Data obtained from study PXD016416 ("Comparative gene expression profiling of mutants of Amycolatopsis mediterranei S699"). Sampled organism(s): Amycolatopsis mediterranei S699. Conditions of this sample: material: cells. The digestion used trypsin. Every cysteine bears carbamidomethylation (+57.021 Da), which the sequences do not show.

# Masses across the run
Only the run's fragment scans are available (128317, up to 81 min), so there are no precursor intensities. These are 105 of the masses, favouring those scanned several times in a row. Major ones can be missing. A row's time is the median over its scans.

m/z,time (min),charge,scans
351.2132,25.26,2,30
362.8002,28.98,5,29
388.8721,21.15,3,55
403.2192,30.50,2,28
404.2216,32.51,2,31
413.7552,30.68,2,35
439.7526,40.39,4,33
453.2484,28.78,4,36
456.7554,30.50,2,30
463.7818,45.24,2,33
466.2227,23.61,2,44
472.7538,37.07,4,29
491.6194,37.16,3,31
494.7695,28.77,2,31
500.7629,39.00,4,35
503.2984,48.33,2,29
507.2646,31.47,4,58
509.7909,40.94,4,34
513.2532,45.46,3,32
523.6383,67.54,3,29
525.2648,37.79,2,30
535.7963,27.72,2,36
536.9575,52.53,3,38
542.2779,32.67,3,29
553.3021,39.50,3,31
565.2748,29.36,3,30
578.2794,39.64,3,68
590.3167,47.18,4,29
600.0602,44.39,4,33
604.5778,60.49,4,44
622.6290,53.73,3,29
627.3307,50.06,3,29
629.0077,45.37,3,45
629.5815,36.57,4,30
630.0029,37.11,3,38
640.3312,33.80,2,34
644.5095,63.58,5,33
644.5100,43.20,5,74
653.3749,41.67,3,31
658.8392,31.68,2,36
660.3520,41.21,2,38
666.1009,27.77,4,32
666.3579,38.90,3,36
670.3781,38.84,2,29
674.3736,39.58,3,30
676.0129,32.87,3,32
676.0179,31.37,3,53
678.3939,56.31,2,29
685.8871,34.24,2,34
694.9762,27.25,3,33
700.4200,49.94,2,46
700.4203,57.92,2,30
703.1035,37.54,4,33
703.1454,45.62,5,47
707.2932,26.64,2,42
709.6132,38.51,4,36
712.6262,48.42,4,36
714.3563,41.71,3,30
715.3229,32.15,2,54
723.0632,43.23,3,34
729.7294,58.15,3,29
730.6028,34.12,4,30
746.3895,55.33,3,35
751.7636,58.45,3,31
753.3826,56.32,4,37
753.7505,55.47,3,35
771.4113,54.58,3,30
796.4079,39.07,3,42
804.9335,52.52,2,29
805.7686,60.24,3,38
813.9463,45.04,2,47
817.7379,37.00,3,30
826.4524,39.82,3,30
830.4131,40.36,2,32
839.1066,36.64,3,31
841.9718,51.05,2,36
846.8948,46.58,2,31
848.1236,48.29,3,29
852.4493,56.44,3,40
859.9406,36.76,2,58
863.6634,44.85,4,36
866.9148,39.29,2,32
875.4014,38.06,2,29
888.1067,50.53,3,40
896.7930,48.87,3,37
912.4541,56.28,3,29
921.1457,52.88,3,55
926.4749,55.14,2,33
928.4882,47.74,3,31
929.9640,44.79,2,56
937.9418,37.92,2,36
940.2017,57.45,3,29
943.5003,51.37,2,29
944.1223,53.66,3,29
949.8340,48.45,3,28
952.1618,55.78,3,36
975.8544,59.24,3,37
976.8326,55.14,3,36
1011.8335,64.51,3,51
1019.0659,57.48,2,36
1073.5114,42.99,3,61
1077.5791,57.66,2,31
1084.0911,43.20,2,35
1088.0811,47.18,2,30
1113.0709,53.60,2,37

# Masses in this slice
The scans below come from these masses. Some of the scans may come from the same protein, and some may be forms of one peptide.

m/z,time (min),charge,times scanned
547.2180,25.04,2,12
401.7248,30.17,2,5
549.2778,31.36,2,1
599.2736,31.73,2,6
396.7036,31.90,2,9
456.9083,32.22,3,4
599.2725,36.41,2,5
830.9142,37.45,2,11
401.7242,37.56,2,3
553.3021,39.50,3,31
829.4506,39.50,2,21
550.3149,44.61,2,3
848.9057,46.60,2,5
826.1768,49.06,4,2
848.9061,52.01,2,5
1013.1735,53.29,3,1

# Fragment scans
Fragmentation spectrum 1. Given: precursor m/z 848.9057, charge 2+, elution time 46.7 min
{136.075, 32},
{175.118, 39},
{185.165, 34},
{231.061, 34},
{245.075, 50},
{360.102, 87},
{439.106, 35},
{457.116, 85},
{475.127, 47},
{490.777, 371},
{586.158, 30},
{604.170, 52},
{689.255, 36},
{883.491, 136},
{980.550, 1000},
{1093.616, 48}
Ranking: {"EDDDELPPGVNELVR": 0.99}
From: DNA-directed RNA polymerase subunit beta (rpoB, Q9L637)
Matched peaks:
| m/z | ion |
|---|---|
| 175.118 | y_1 |
| 231.061 | internal DD |
| 245.075 | b_2 |
| 360.102 | b_3 |
| 457.116 | b_4-H2O |
| 475.127 | b_4 |
| 490.777 | y_9²⁺ |
| 586.158 | b_5-H2O |
| 604.170 | b_5 |
| 883.491 | y_8 |
| 980.550 | y_9 |

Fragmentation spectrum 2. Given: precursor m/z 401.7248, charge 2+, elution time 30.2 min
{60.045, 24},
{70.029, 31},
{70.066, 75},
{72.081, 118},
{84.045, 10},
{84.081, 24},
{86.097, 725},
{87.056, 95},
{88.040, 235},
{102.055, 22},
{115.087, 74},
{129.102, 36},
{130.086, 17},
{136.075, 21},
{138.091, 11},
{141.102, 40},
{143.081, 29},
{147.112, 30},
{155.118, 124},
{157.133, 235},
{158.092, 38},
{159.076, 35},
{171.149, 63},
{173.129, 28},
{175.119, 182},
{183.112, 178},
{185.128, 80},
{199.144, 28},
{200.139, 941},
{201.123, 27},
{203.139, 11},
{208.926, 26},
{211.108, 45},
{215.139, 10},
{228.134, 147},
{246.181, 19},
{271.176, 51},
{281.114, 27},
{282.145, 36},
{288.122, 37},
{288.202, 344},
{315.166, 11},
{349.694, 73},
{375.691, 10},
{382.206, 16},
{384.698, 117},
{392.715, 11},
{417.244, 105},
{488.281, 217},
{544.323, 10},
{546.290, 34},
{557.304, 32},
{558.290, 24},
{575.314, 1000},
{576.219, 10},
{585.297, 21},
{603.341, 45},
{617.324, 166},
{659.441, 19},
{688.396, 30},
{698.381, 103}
Ranking: {"NLSAELR": 0.99}
From: DNA-directed RNA polymerase subunit beta (rpoB, Q9L637)
Matched peaks:
| m/z | ion |
|---|---|
| 60.045 | imm. S |
| 84.045 | imm. E-H2O |
| 86.097 | imm. L/I |
| 87.056 | a_1 |
| 102.055 | imm. E |
| 158.092 | y_1-NH3 |
| 159.076 | internal SA |
| 173.129 | internal LS-CO |
| 175.119 | y_1 |
| 183.112 | internal LS-H2O |
| 200.139 | a_2 |
| 201.123 | internal LS |
| 211.108 | b_2-NH3 |
| 228.134 | b_2 |
| 271.176 | y_2-NH3 |
| 288.202 | y_2 |
| 315.166 | b_3 |
| 392.715 | precursor-H2O²⁺ |
| 417.244 | y_3 |
| 488.281 | y_4 |
| 557.304 | y_5-H2O |
| 558.290 | y_5-NH3 |
| 575.314 | y_5 |
| 688.396 | y_6 |

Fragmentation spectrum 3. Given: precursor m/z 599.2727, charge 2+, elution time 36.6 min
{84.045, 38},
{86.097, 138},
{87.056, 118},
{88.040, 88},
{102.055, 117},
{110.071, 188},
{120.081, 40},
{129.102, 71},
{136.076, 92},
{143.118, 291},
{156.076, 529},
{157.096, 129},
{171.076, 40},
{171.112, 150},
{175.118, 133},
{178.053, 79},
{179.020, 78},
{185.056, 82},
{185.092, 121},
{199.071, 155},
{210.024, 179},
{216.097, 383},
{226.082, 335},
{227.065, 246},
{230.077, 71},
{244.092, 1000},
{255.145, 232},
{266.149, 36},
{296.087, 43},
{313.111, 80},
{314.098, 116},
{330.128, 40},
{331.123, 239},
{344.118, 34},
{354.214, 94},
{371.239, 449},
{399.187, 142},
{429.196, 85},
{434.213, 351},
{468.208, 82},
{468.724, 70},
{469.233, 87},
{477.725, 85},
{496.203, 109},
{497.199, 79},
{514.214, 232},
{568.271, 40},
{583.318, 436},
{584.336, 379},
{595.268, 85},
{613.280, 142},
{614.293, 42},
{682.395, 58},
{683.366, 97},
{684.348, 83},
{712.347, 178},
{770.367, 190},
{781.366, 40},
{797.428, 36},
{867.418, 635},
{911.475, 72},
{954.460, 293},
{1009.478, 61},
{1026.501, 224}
Ranking: {"NESPSVDDVVH": 0.99}
From: DNA-directed RNA polymerase subunit beta (rpoB, Q9L637)
Matched peaks:
| m/z | ion |
|---|---|
| 84.045 | imm. E-H2O |
| 87.056 | a_1 |
| 88.040 | imm. D |
| 102.055 | imm. E |
| 110.071 | imm. H |
| 156.076 | y_1 |
| 157.096 | internal SP-CO |
| 185.092 | internal SP |
| 216.097 | a_2 |
| 226.082 | b_2-H2O |
| 227.065 | b_2-NH3 |
| 244.092 | b_2 |
| 255.145 | y_2 |
| 313.111 | b_3-H2O |
| 314.098 | b_3-NH3 |
| 330.128 | internal VDD |
| 331.123 | b_3 |
| 354.214 | y_3 |
| 399.187 | internal PSVD |
| 429.196 | internal VDDV |
| 434.213 | y_8²⁺ |
| 468.724 | y_9-H2O²⁺ |
| 477.725 | y_9²⁺ |
| 497.199 | b_5-H2O |
| 514.214 | internal PSVDD |
| 613.280 | internal PSVDDV |
| 770.367 | y_7 |
| 867.418 | y_8 |

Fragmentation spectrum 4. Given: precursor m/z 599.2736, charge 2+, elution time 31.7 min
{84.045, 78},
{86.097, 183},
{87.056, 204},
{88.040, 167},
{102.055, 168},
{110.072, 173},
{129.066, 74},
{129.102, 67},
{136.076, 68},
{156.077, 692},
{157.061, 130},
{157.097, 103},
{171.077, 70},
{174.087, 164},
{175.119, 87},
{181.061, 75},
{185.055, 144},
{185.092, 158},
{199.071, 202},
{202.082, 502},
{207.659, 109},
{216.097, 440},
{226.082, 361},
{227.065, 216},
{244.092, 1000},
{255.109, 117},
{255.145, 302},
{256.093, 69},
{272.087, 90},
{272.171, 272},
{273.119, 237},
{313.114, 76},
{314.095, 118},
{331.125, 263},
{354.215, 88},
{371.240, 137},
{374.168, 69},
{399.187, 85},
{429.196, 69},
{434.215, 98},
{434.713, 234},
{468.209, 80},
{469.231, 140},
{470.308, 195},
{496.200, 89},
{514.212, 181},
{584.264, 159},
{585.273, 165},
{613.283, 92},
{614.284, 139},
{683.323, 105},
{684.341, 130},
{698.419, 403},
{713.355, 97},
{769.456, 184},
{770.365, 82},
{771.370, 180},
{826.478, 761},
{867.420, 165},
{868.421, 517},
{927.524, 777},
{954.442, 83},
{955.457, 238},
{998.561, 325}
Same precursor as scan 3, but 5 min earlier. Shared peaks include scan 3's b_2, b_3, y_1, y_2, y_3, y_7, y_8 and y_8²⁺.
Ranking: {"NESPSVDDVVH": 0.99}
From: DNA-directed RNA polymerase subunit beta (rpoB, Q9L637)
Matched peaks:
| m/z | ion |
|---|---|
| 84.045 | imm. E-H2O |
| 87.056 | a_1 |
| 88.040 | imm. D |
| 102.055 | imm. E |
| 110.072 | imm. H |
| 156.077 | y_1 |
| 216.097 | a_2 |
| 226.082 | b_2-H2O |
| 227.065 | b_2-NH3 |
| 244.092 | b_2 |
| 255.145 | y_2 |
| 313.114 | b_3-H2O |
| 314.095 | b_3-NH3 |
| 331.125 | b_3 |
| 354.215 | y_3 |
| 399.187 | internal PSVD |
| 429.196 | internal VDDV |
| 434.215 | y_8²⁺ |
| 514.212 | internal PSVDD |
| 584.264 | y_5 |
| 613.283 | internal PSVDDV |
| 614.284 | b_6 |
| 683.323 | y_6 |
| 770.365 | y_7 |
| 867.420 | y_8 |
| 954.442 | y_9 |

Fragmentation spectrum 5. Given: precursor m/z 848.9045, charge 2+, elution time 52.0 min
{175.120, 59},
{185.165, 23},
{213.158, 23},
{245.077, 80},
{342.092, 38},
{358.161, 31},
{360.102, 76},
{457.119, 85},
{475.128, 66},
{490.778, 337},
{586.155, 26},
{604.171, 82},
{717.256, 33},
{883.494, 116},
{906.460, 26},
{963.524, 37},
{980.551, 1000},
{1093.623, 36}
The same precursor as scan 1, but 5 min later. The peaks in common include scan 1's b_2, b_3, b_4, b_5, y_1, y_8, y_9 and y_9²⁺.
Ranking: {"EDDDELPPGVNELVR": 0.99}
From: DNA-directed RNA polymerase subunit beta (rpoB, Q9L637)
Matched peaks:
| m/z | ion |
|---|---|
| 175.120 | y_1 |
| 185.165 | internal LV-CO |
| 213.158 | internal LV |
| 245.077 | b_2 |
| 342.092 | b_3-H2O |
| 358.161 | internal DEL |
| 360.102 | b_3 |
| 457.119 | b_4-H2O |
| 475.128 | b_4 |
| 490.778 | y_9²⁺ |
| 586.155 | b_5-H2O |
| 604.171 | b_5 |
| 717.256 | b_6 |
| 883.494 | y_8 |
| 963.524 | y_9-NH3 |
| 980.551 | y_9 |
| 1093.623 | y_10 |

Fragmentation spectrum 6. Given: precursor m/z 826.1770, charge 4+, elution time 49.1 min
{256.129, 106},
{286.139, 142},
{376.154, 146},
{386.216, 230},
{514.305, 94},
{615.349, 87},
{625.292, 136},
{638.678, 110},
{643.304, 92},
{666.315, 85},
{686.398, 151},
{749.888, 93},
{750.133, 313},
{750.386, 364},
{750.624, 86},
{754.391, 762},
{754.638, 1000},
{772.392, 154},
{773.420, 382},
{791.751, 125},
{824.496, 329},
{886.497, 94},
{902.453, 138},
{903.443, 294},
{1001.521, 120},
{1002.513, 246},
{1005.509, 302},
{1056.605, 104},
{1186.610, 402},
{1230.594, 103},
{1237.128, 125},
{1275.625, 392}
Ranking: {"DVAPGTNTATPVFDGAKEEELTGLLSATKPNR isolated at M+2": 0.90}
From: DNA-directed RNA polymerase subunit beta (rpoB, Q9L637)
Matched peaks:
| m/z | ion |
|---|---|
| 286.139 | b_3 |
| 386.216 | y_3 |
| 514.305 | y_4 |
| 615.349 | y_5 |
| 638.678 | y_18³⁺ |
| 686.398 | y_6 |
| 773.420 | y_7 |
| 886.497 | y_8 |
| 1005.509 | y_29³⁺ |
| 1056.605 | y_10 |
| 1186.610 | y_22²⁺ |
| 1237.128 | y_23²⁺ |

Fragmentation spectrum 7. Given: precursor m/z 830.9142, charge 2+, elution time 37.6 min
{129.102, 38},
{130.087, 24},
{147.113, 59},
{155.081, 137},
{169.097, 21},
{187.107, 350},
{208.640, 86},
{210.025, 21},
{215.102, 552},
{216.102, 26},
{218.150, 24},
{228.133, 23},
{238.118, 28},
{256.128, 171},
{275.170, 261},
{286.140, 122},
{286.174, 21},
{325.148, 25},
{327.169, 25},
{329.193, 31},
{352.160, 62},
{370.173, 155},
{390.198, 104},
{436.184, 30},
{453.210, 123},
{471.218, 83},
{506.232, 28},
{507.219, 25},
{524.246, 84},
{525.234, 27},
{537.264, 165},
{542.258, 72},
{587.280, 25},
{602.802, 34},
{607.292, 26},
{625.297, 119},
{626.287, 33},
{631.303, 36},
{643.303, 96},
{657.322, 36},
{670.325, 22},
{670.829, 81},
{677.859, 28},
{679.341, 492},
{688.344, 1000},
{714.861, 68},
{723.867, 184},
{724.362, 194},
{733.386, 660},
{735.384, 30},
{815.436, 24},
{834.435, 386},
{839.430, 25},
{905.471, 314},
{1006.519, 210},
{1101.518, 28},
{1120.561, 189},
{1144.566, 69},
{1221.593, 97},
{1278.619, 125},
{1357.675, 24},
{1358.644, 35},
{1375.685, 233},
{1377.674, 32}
Ranking: {"DVAPGTNTATPVFDGAK": 0.99}
From: DNA-directed RNA polymerase subunit beta (rpoB, Q9L637)
Matched peaks:
| m/z | ion |
|---|---|
| 129.102 | y_1-H2O |
| 130.087 | y_1-NH3 |
| 147.113 | y_1 |
| 155.081 | internal PG |
| 169.097 | internal AP |
| 187.107 | a_2 |
| 215.102 | b_2 |
| 218.150 | y_2 |
| 238.118 | internal PGT-H2O |
| 256.128 | internal PGT |
| 275.170 | y_3 |
| 286.140 | b_3 |
| 370.173 | internal PGTN |
| 390.198 | y_4 |
| 471.218 | internal PGTNT |
| 537.264 | y_5 |
| 542.258 | internal PGTNTA |
| 587.280 | internal PVFDGA |
| 631.303 | y_13-NH3²⁺ |
| 679.341 | y_14-H2O²⁺ |
| 688.344 | y_14²⁺ |
| 714.861 | y_15-H2O²⁺ |
| 723.867 | y_15²⁺ |
| 733.386 | y_7 |
| 834.435 | y_8 |
| 905.471 | y_9 |
| 1006.519 | y_10 |
| 1120.561 | y_11 |
| 1278.619 | y_13 |
| 1357.675 | y_14-H2O |
| 1358.644 | y_14-NH3 |
| 1375.685 | y_14 |

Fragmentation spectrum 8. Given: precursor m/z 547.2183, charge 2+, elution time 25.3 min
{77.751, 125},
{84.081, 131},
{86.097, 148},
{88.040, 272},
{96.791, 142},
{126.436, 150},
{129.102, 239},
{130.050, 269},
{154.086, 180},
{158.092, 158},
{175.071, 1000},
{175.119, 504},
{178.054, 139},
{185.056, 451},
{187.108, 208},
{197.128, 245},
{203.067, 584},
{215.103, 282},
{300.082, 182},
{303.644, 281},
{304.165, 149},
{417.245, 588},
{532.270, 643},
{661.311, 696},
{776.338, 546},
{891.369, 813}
Ranking: {"DSDDEDLER": 0.99}
From: DNA-directed RNA polymerase subunit beta (rpoB, Q9L637)
Matched peaks:
| m/z | ion |
|---|---|
| 86.097 | imm. L/I |
| 88.040 | a_1 |
| 158.092 | y_1-NH3 |
| 175.071 | a_2 |
| 175.119 | y_1 |
| 185.056 | b_2-H2O |
| 203.067 | b_2 |
| 300.082 | b_3-H2O |
| 304.165 | y_2 |
| 417.245 | y_3 |
| 532.270 | y_4 |
| 661.311 | y_5 |
| 776.338 | y_6 |
| 891.369 | y_7 |

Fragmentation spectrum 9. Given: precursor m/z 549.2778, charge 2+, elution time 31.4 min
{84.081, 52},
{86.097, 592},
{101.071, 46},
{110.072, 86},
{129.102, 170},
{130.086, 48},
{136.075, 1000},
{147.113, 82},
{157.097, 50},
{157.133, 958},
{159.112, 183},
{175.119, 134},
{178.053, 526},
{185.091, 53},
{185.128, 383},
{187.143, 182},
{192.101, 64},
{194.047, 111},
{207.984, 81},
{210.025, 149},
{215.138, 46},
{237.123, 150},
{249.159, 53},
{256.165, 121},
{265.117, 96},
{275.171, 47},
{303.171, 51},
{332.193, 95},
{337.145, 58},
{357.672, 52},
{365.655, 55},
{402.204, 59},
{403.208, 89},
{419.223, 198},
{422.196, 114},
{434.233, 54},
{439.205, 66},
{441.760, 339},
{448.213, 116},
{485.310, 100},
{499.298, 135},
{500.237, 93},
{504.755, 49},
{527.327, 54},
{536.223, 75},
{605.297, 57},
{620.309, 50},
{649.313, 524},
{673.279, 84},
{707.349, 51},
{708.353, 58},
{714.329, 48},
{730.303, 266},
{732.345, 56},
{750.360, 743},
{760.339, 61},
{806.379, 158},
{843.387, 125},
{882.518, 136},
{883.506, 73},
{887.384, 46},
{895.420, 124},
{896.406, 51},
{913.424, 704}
Ranking: {"ALYTTESGGAK": 0.99}
From: Uncharacterized protein (RAM_32525, A0A9R0P289)
Matched peaks:
| m/z | ion |
|---|---|
| 84.081 | imm. K-NH3 |
| 86.097 | imm. L/I |
| 129.102 | y_1-H2O |
| 130.086 | y_1-NH3 |
| 136.075 | imm. Y |
| 147.113 | y_1 |
| 157.133 | a_2 |
| 185.128 | b_2 |
| 237.123 | internal YT-CO |
| 265.117 | internal YT |
| 275.171 | y_3 |
| 332.193 | y_4 |
| 419.223 | y_5 |
| 448.213 | y_9-H2O²⁺ |
| 504.755 | y_10-H2O²⁺ |
| 649.313 | y_7 |
| 732.345 | y_8-H2O |
| 750.360 | y_8 |
| 895.420 | y_9-H2O |
| 896.406 | y_9-NH3 |
| 913.424 | y_9 |

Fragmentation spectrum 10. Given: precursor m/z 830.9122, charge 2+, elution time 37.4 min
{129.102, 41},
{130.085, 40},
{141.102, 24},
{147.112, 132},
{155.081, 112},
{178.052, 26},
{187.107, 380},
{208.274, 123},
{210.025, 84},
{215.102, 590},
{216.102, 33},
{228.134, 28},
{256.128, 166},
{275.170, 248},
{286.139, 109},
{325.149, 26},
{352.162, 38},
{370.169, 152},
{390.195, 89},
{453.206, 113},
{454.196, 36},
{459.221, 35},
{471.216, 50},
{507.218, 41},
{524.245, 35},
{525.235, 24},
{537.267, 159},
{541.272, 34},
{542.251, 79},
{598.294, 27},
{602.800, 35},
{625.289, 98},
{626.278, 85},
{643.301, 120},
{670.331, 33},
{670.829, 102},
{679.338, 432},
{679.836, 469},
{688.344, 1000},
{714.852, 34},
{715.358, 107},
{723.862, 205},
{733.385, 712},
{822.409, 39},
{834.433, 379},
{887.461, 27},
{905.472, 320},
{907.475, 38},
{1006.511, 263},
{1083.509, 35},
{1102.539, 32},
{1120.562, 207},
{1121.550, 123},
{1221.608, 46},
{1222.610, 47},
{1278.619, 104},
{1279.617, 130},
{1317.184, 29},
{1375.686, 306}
Same precursor as scan 7 and at about the same time. The peaks in common include that scan's y_8, y_9, y_10, y_11, y_13, y_14, y_14²⁺ and y_15²⁺.
Ranking: {"DVAPGTNTATPVFDGAK": 0.99}
From: DNA-directed RNA polymerase subunit beta (rpoB, Q9L637)
Matched peaks:
| m/z | ion |
|---|---|
| 129.102 | y_1-H2O |
| 130.085 | y_1-NH3 |
| 147.112 | y_1 |
| 155.081 | internal PG |
| 187.107 | a_2 |
| 215.102 | b_2 |
| 256.128 | internal PGT |
| 275.170 | y_3 |
| 286.139 | b_3 |
| 370.169 | internal PGTN |
| 390.195 | y_4 |
| 459.221 | internal PVFD |
| 471.216 | internal PGTNT |
| 537.267 | y_5 |
| 542.251 | internal PGTNTA |
| 602.800 | y_12-NH3²⁺ |
| 679.338 | y_14-H2O²⁺ |
| 679.836 | y_14-NH3²⁺ |
| 688.344 | y_14²⁺ |
| 714.852 | y_15-H2O²⁺ |
| 715.358 | y_15-NH3²⁺ |
| 723.862 | y_15²⁺ |
| 733.385 | y_7 |
| 834.433 | y_8 |
| 887.461 | y_9-H2O |
| 905.472 | y_9 |
| 1006.511 | y_10 |
| 1102.539 | y_11-H2O |
| 1120.562 | y_11 |
| 1221.608 | y_12 |
| 1222.610 | y_12+i |
| 1278.619 | y_13 |
| 1279.617 | y_13+i |
| 1375.686 | y_14 |

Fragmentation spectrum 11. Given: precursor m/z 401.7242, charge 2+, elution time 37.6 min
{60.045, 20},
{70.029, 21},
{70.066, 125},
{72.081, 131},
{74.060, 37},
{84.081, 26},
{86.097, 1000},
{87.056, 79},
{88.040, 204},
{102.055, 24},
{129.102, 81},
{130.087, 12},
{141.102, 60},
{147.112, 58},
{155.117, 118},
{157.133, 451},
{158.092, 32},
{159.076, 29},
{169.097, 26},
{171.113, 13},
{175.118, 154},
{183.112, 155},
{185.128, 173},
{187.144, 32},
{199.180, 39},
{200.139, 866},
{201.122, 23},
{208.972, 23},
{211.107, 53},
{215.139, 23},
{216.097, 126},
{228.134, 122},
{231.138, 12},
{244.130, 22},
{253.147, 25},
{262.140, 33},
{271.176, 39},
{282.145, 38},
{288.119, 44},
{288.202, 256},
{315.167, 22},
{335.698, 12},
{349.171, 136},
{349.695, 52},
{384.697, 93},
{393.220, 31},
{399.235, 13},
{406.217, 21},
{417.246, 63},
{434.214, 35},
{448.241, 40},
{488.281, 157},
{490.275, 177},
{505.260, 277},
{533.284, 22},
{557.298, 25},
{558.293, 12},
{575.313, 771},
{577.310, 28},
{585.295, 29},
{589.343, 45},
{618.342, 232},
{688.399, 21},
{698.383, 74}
Same precursor as scan 2, but 7 min later. Recurring here: that scan's b_2, b_3, y_1, y_2, y_3, y_4, y_5 and y_6.
Ranking: {"NLSAELR": 0.99}
From: DNA-directed RNA polymerase subunit beta (rpoB, Q9L637)
Matched peaks:
| m/z | ion |
|---|---|
| 60.045 | imm. S |
| 86.097 | imm. L/I |
| 87.056 | a_1 |
| 102.055 | imm. E |
| 158.092 | y_1-NH3 |
| 159.076 | internal SA |
| 175.118 | y_1 |
| 183.112 | internal LS-H2O |
| 200.139 | a_2 |
| 201.122 | internal LS |
| 211.107 | b_2-NH3 |
| 228.134 | b_2 |
| 271.176 | y_2-NH3 |
| 288.119 | internal SAE |
| 288.202 | y_2 |
| 315.167 | b_3 |
| 335.698 | y_6-H2O²⁺ |
| 399.235 | y_3-H2O |
| 417.246 | y_3 |
| 488.281 | y_4 |
| 557.298 | y_5-H2O |
| 558.293 | y_5-NH3 |
| 575.313 | y_5 |
| 688.399 | y_6 |
Likely co-fragmented peptide: ALIGVSDK [z=2] - y_1 147.112, b_2 185.128, y_2 262.140, y_3 349.171, y_4 448.241, y_5 505.260, y_6 618.342

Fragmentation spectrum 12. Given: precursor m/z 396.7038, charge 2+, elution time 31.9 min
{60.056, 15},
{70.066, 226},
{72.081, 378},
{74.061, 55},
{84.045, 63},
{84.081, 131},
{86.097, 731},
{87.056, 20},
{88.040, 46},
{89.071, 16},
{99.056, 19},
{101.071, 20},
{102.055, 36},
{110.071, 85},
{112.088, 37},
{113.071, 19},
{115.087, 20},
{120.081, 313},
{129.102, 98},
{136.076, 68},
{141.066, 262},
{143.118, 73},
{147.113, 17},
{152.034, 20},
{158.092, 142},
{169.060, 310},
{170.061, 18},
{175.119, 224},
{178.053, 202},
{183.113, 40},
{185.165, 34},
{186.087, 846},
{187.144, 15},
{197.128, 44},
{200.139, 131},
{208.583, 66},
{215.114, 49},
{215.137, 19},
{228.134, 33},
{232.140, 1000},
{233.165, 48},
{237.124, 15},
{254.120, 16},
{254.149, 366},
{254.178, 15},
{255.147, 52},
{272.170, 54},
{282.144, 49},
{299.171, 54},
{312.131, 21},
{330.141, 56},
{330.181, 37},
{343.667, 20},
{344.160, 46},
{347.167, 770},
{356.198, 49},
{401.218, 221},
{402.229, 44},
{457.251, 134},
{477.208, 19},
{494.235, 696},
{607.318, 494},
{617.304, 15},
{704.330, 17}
Ranking: {"ANLFDGR": 0.99}
From: DNA-directed RNA polymerase subunit beta (rpoB, Q9L637)
Matched peaks:
| m/z | ion |
|---|---|
| 86.097 | imm. L/I |
| 87.056 | imm. N |
| 88.040 | imm. D |
| 112.088 | imm. R-NH3 |
| 120.081 | imm. F |
| 158.092 | a_2 |
| 169.060 | b_2-NH3 |
| 175.119 | y_1 |
| 186.087 | b_2 |
| 200.139 | internal NL-CO |
| 215.114 | y_2-NH3 |
| 228.134 | internal NL |
| 232.140 | y_2 |
| 282.144 | b_3-NH3 |
| 299.171 | b_3 |
| 330.141 | y_3-NH3 |
| 347.167 | y_3 |
| 477.208 | y_4-NH3 |
| 494.235 | y_4 |
| 607.318 | y_5 |
| 704.330 | y_6-NH3 |

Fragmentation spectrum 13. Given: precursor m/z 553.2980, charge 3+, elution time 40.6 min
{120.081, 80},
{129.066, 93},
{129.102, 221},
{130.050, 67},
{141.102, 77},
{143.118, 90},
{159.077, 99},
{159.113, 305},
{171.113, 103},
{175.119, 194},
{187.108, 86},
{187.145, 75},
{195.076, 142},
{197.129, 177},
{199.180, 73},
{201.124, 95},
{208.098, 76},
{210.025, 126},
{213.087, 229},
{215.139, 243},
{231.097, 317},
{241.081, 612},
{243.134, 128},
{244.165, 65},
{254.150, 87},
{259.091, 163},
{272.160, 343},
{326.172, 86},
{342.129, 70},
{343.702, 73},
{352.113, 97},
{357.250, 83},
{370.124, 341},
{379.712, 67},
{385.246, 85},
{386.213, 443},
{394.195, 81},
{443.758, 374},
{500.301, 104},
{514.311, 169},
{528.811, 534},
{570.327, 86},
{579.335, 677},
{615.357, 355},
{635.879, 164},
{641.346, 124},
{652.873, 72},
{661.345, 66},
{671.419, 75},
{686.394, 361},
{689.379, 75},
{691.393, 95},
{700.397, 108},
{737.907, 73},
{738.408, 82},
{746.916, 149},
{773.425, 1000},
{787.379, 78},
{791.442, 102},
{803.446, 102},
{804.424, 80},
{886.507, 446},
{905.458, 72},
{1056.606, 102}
Ranking: {"EEELTGLLSATKPNR": 0.99}
From: DNA-directed RNA polymerase subunit beta (rpoB, Q9L637)
Matched peaks:
| m/z | ion |
|---|---|
| 143.118 | internal GL-CO |
| 159.077 | internal TG |
| 171.113 | internal GL |
| 175.119 | y_1 |
| 187.145 | internal LT-CO |
| 197.129 | internal LT-H2O |
| 201.124 | internal LS |
| 215.139 | internal LT |
| 231.097 | a_2 |
| 241.081 | b_2-H2O |
| 243.134 | internal EL |
| 254.150 | internal LTG-H2O |
| 259.091 | b_2 |
| 272.160 | internal LTG |
| 343.702 | y_6²⁺ |
| 370.124 | b_3-H2O |
| 385.246 | internal LTGL |
| 386.213 | y_3 |
| 443.758 | y_8²⁺ |
| 500.301 | y_9²⁺ |
| 514.311 | y_4 |
| 528.811 | y_10²⁺ |
| 570.327 | y_11-H2O²⁺ |
| 579.335 | y_11²⁺ |
| 615.357 | y_5 |
| 635.879 | y_12²⁺ |
| 686.394 | y_6 |
| 691.393 | y_13-H2O²⁺ |
| 700.397 | y_13²⁺ |
| 773.425 | y_7 |
| 886.507 | y_8 |
| 1056.606 | y_10 |

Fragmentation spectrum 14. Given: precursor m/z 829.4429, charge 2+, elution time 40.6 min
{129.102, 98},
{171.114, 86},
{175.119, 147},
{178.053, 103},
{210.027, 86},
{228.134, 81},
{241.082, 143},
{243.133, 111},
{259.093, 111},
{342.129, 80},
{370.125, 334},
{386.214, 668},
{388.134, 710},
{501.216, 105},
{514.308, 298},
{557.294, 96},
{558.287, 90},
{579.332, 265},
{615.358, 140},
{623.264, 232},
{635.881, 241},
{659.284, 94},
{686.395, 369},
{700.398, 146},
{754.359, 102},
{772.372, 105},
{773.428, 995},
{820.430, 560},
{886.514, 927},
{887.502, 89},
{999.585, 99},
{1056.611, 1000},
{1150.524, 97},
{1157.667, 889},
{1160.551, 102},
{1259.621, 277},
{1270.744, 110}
Same neutral mass as scan 13, at another charge and at about the same time. Shared peaks include that scan's y_5, y_6, y_7, y_8, y_10, y_11²⁺, y_12²⁺ and y_13²⁺.
Ranking: {"EEELTGLLSATKPNR": 0.99}
From: DNA-directed RNA polymerase subunit beta (rpoB, Q9L637)
Matched peaks:
| m/z | ion |
|---|---|
| 171.114 | internal GL |
| 175.119 | y_1 |
| 241.082 | b_2-H2O |
| 243.133 | internal EL |
| 259.093 | b_2 |
| 370.125 | b_3-H2O |
| 386.214 | y_3 |
| 388.134 | b_3 |
| 501.216 | b_4 |
| 514.308 | y_4 |
| 579.332 | y_11²⁺ |
| 615.358 | y_5 |
| 635.881 | y_12²⁺ |
| 659.284 | b_6 |
| 686.395 | y_6 |
| 700.398 | y_13²⁺ |
| 754.359 | b_7-H2O |
| 772.372 | b_7 |
| 773.428 | y_7 |
| 820.430 | precursor-H2O²⁺ |
| 886.514 | y_8 |
| 999.585 | y_9 |
| 1056.611 | y_10 |
| 1157.667 | y_11 |
| 1270.744 | y_12 |

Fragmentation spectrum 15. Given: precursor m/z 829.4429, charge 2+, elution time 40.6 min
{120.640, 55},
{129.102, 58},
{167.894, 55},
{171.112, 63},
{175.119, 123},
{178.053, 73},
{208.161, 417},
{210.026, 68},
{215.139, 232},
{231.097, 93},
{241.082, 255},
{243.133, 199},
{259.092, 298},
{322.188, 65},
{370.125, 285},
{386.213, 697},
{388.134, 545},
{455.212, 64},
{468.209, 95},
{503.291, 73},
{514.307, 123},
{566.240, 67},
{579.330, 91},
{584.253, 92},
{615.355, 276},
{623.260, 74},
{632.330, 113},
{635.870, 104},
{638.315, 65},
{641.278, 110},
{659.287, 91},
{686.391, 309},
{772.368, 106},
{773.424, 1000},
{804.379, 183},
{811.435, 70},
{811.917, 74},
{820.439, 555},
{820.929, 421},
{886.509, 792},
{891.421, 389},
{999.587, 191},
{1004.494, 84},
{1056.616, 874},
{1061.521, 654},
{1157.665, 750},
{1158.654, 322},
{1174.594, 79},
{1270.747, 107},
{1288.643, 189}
Same precursor as scan 14 and at about the same time. Recurring here: scan 14's y_7, y_8, y_9, y_10, y_11, y_11²⁺, y_12 and y_12²⁺.
Ranking: {"EEELTGLLSATKPNR": 0.99}
From: DNA-directed RNA polymerase subunit beta (rpoB, Q9L637)
Matched peaks:
| m/z | ion |
|---|---|
| 171.112 | internal GL |
| 175.119 | y_1 |
| 215.139 | internal LT |
| 231.097 | a_2 |
| 241.082 | b_2-H2O |
| 259.092 | b_2 |
| 370.125 | b_3-H2O |
| 386.213 | y_3 |
| 388.134 | b_3 |
| 514.307 | y_4 |
| 579.330 | y_11²⁺ |
| 584.253 | b_5-H2O |
| 615.355 | y_5 |
| 635.870 | y_12²⁺ |
| 641.278 | b_6-H2O |
| 659.287 | b_6 |
| 686.391 | y_6 |
| 772.368 | b_7 |
| 773.424 | y_7 |
| 820.439 | precursor-H2O²⁺ |
| 820.929 | precursor-NH3²⁺ |
| 886.509 | y_8 |
| 999.587 | y_9 |
| 1056.616 | y_10 |
| 1157.665 | y_11 |
| 1270.747 | y_12 |
Likely co-fragmented peptide: ELEGGLGLSGDEATGVR [z=2] - b_2 243.133, y_5 503.291, y_6 632.330, y_8 804.379, y_10 1004.494, y_11 1061.521, y_14 1288.643

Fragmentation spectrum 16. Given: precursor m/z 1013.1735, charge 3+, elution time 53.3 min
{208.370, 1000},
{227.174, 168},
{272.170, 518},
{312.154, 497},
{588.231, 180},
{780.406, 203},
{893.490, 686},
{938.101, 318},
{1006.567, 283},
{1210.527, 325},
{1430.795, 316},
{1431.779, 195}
Ranking: {"ILPVEDM(ox)PFM(ox)EDGTPVDIILNTHGVPR": 0.60}
From: DNA-directed RNA polymerase subunit beta (rpoB, Q9L637), if the peptide is right
Matched peaks:
| m/z | ion |
|---|---|
| 227.174 | b_2 |
| 272.170 | y_2 |
| 312.154 | internal PVD |
| 588.231 | internal PVEDM(ox) |
| 780.406 | y_7 |
| 893.490 | y_8 |
| 1006.567 | y_9 |
| 1430.795 | y_13 |

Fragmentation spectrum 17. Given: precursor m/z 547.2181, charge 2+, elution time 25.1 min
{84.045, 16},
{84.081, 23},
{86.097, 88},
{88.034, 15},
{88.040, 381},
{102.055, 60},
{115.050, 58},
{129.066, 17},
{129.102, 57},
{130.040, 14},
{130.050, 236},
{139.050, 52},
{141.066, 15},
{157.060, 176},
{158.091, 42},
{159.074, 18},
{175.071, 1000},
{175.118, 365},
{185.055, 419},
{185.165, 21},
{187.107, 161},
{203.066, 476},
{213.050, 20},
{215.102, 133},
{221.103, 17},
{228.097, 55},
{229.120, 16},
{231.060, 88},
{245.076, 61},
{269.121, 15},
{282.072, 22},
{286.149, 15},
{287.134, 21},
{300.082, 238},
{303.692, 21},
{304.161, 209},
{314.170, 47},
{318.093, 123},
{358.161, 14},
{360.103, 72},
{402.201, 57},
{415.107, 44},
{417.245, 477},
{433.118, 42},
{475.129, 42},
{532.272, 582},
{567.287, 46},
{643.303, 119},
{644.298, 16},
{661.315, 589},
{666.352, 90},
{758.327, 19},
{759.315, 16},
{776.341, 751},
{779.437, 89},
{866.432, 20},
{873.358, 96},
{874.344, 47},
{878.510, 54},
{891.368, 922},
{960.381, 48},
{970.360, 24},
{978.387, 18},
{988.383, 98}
The same precursor as scan 8 and at about the same time. Recurring here: that scan's b_2, y_1, y_2, y_3, y_4, y_5, y_6 and y_7.
Ranking: {"DSDDEDLER": 0.99}
From: DNA-directed RNA polymerase subunit beta (rpoB, Q9L637)
Matched peaks:
| m/z | ion |
|---|---|
| 84.045 | imm. E-H2O |
| 86.097 | imm. L/I |
| 88.040 | a_1 |
| 102.055 | imm. E |
| 158.091 | y_1-NH3 |
| 175.071 | a_2 |
| 175.118 | y_1 |
| 185.055 | b_2-H2O |
| 203.066 | b_2 |
| 229.120 | internal DL |
| 231.060 | internal DD |
| 245.076 | internal DE |
| 286.149 | y_2-H2O |
| 287.134 | y_2-NH3 |
| 300.082 | b_3-H2O |
| 304.161 | y_2 |
| 318.093 | b_3 |
| 358.161 | internal EDL |
| 360.103 | internal DDE |
| 415.107 | b_4-H2O |
| 417.245 | y_3 |
| 433.118 | b_4 |
| 475.129 | internal DDED |
| 532.272 | y_4 |
| 643.303 | y_5-H2O |
| 661.315 | y_5 |
| 758.327 | y_6-H2O |
| 759.315 | y_6-NH3 |
| 776.341 | y_6 |
| 873.358 | y_7-H2O |
| 874.344 | y_7-NH3 |
| 891.368 | y_7 |
| 960.381 | y_8-H2O |

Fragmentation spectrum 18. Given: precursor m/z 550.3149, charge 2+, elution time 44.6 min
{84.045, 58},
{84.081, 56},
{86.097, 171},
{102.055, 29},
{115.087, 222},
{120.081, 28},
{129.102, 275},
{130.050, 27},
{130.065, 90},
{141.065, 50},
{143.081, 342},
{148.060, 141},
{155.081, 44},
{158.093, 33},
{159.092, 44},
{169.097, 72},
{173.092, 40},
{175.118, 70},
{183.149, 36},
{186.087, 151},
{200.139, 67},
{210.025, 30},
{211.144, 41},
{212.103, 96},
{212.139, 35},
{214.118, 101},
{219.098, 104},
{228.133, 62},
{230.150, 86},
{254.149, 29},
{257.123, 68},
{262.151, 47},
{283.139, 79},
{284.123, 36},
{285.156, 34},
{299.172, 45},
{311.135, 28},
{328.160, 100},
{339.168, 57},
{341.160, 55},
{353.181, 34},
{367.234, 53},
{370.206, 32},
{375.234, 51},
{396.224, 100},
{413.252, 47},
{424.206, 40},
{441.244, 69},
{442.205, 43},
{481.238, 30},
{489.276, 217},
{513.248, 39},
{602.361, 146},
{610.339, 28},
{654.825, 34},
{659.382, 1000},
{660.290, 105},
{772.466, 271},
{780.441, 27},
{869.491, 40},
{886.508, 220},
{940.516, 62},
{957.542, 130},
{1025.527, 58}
Ranking: {"AAANLGINLSR": 0.99}
From: DNA-directed RNA polymerase subunit beta (rpoB, Q9L637)
Matched peaks:
| m/z | ion |
|---|---|
| 86.097 | imm. L/I |
| 115.087 | a_2 |
| 143.081 | b_2 |
| 158.093 | y_1-NH3 |
| 175.118 | y_1 |
| 186.087 | internal AN |
| 200.139 | internal NL-CO |
| 214.118 | b_3 |
| 228.133 | internal NL |
| 257.123 | internal AAN |
| 262.151 | y_2 |
| 285.156 | internal NLG |
| 299.172 | internal ANL |
| 311.135 | b_4-NH3 |
| 328.160 | b_4 |
| 370.206 | internal AANL |
| 375.234 | y_3 |
| 413.252 | a_5 |
| 441.244 | b_5 |
| 481.238 | b_6-NH3 |
| 489.276 | y_4 |
| 602.361 | y_5 |
| 659.382 | y_6 |
| 772.466 | y_7 |
| 886.508 | y_8 |
| 940.516 | y_9-NH3 |
| 957.542 | y_9 |

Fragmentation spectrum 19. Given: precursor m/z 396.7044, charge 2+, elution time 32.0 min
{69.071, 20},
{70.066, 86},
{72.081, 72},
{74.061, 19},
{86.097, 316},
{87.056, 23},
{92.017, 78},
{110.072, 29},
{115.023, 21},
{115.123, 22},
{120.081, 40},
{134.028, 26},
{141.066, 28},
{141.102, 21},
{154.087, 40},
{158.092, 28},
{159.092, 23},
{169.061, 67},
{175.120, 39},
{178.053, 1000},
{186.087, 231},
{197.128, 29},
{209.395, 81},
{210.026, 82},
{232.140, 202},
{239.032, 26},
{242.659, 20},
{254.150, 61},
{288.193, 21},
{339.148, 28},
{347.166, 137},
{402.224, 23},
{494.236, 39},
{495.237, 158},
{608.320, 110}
The same precursor as scan 12 and at about the same time. Shared peaks include that scan's b_2, y_1, y_2, y_3 and y_4.
Ranking: {"ANLFDGR": 0.99}
From: DNA-directed RNA polymerase subunit beta (rpoB, Q9L637)
Matched peaks:
| m/z | ion |
|---|---|
| 86.097 | imm. L/I |
| 87.056 | imm. N |
| 120.081 | imm. F |
| 158.092 | a_2 |
| 169.061 | b_2-NH3 |
| 175.120 | y_1 |
| 186.087 | b_2 |
| 232.140 | y_2 |
| 347.166 | y_3 |
| 494.236 | y_4 |

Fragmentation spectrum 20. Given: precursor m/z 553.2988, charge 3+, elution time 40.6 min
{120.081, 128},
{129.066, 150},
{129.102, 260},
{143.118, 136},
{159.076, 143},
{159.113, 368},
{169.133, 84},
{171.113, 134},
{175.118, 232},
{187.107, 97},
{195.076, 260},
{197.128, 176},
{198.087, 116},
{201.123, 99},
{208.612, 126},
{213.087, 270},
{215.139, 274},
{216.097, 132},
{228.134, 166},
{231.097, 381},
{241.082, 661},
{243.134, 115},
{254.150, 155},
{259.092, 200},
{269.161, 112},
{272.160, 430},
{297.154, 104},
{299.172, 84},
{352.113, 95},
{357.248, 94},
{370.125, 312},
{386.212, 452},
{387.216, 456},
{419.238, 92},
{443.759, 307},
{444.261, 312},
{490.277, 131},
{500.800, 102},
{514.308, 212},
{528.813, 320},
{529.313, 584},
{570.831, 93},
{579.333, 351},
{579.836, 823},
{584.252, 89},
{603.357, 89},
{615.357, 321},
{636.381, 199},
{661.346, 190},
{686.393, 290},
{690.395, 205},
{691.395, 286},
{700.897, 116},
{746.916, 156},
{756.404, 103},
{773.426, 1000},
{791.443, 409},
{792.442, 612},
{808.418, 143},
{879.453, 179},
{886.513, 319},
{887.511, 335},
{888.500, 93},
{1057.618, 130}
Same precursor as scan 13 and at about the same time. Recurring here: scan 13's y_4, y_5, y_6, y_7, y_8, y_8²⁺, y_10²⁺ and y_11²⁺.
Ranking: {"EEELTGLLSATKPNR": 0.99}
From: DNA-directed RNA polymerase subunit beta (rpoB, Q9L637)
Matched peaks:
| m/z | ion |
|---|---|
| 143.118 | internal GL-CO |
| 159.076 | internal TG |
| 171.113 | internal GL |
| 175.118 | y_1 |
| 197.128 | internal LT-H2O |
| 201.123 | internal LS |
| 215.139 | internal LT |
| 231.097 | a_2 |
| 241.082 | b_2-H2O |
| 243.134 | internal EL |
| 254.150 | internal LTG-H2O |
| 259.092 | b_2 |
| 272.160 | internal LTG |
| 370.125 | b_3-H2O |
| 386.212 | y_3 |
| 387.216 | y_7²⁺ |
| 443.759 | y_8²⁺ |
| 444.261 | y_8²⁺+i |
| 514.308 | y_4 |
| 528.813 | y_10²⁺ |
| 579.333 | y_11²⁺ |
| 584.252 | b_5-H2O |
| 615.357 | y_5 |
| 686.393 | y_6 |
| 691.395 | y_13-H2O²⁺ |
| 756.404 | y_7-NH3 |
| 773.426 | y_7 |
| 886.513 | y_8 |
| 887.511 | y_8+i |

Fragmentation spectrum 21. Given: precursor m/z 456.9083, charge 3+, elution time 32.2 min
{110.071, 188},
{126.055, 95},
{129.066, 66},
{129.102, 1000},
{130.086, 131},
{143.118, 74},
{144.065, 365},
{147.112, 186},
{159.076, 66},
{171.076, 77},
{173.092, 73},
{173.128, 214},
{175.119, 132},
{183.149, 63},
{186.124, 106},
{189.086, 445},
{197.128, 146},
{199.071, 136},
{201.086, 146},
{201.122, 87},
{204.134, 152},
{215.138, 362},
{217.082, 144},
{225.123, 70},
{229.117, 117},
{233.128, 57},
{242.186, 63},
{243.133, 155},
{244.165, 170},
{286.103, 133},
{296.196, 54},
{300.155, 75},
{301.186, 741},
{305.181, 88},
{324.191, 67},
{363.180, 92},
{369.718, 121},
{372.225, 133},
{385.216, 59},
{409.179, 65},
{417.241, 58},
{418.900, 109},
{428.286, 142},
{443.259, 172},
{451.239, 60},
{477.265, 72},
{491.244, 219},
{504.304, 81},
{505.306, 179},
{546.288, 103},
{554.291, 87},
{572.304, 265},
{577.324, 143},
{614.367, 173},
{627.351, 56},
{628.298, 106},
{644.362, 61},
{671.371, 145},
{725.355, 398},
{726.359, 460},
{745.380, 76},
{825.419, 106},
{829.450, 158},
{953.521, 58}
Ranking: {"DTSLKVPHGETGK": 0.99}
From: DNA-directed RNA polymerase subunit beta (rpoB, Q9L637)
Matched peaks:
| m/z | ion |
|---|---|
| 110.071 | imm. H |
| 129.102 | y_1-H2O |
| 130.086 | y_1-NH3 |
| 147.112 | y_1 |
| 186.124 | y_2-H2O |
| 189.086 | a_2 |
| 199.071 | b_2-H2O |
| 204.134 | y_2 |
| 217.082 | b_2 |
| 286.103 | b_3-H2O |
| 305.181 | y_3 |
| 363.180 | y_7²⁺ |
| 428.286 | internal SLKV |
| 451.239 | precursor-NH3³⁺ |
| 491.244 | y_5 |
| 627.351 | y_12²⁺ |
| 628.298 | y_6 |
| 644.362 | b_6 |
| 725.355 | y_7 |

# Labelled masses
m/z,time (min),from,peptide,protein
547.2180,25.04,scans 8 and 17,DSDDEDLER,rpoB
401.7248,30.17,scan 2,NLSAELR,rpoB
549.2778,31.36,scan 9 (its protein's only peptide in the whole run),ALYTTESGGAK,Uncharacterized protein (A0A9R0P289) (rests on one peptide)
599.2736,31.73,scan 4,NESPSVDDVVH,rpoB
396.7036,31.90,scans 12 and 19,ANLFDGR,rpoB
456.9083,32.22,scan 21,DTSLKVPHGETGK,rpoB
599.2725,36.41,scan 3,NESPSVDDVVH,rpoB
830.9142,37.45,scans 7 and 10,DVAPGTNTATPVFDGAK,rpoB
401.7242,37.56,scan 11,NLSAELR,rpoB
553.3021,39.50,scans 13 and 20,EEELTGLLSATKPNR,rpoB
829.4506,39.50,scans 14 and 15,EEELTGLLSATKPNR,rpoB
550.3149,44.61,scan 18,AAANLGINLSR,rpoB
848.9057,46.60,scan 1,EDDDELPPGVNELVR,rpoB
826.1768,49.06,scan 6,DVAPGTNTATPVFDGAKEEELTGLLSATKPNR isolated at M+2,rpoB
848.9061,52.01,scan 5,EDDDELPPGVNELVR,rpoB
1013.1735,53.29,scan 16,ILPVEDM(ox)PFM(ox)EDGTPVDIILNTHGVPR (uncertain),"rpoB, if the peptide is right"

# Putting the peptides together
- Scans 1, 2, 3, 4, 5, 6, 7, 8, 10, 11, 12, 13, 14, 15, 17, 18, 19, 20 and 21: 10 peptides of DNA-directed RNA polymerase subunit beta (rpoB, Q9L637). These scans cover residues 825-837, 847-861, 946-984, 996-1002 and 1137-1167 of its 1167 residues. Scan 16 may belong here too.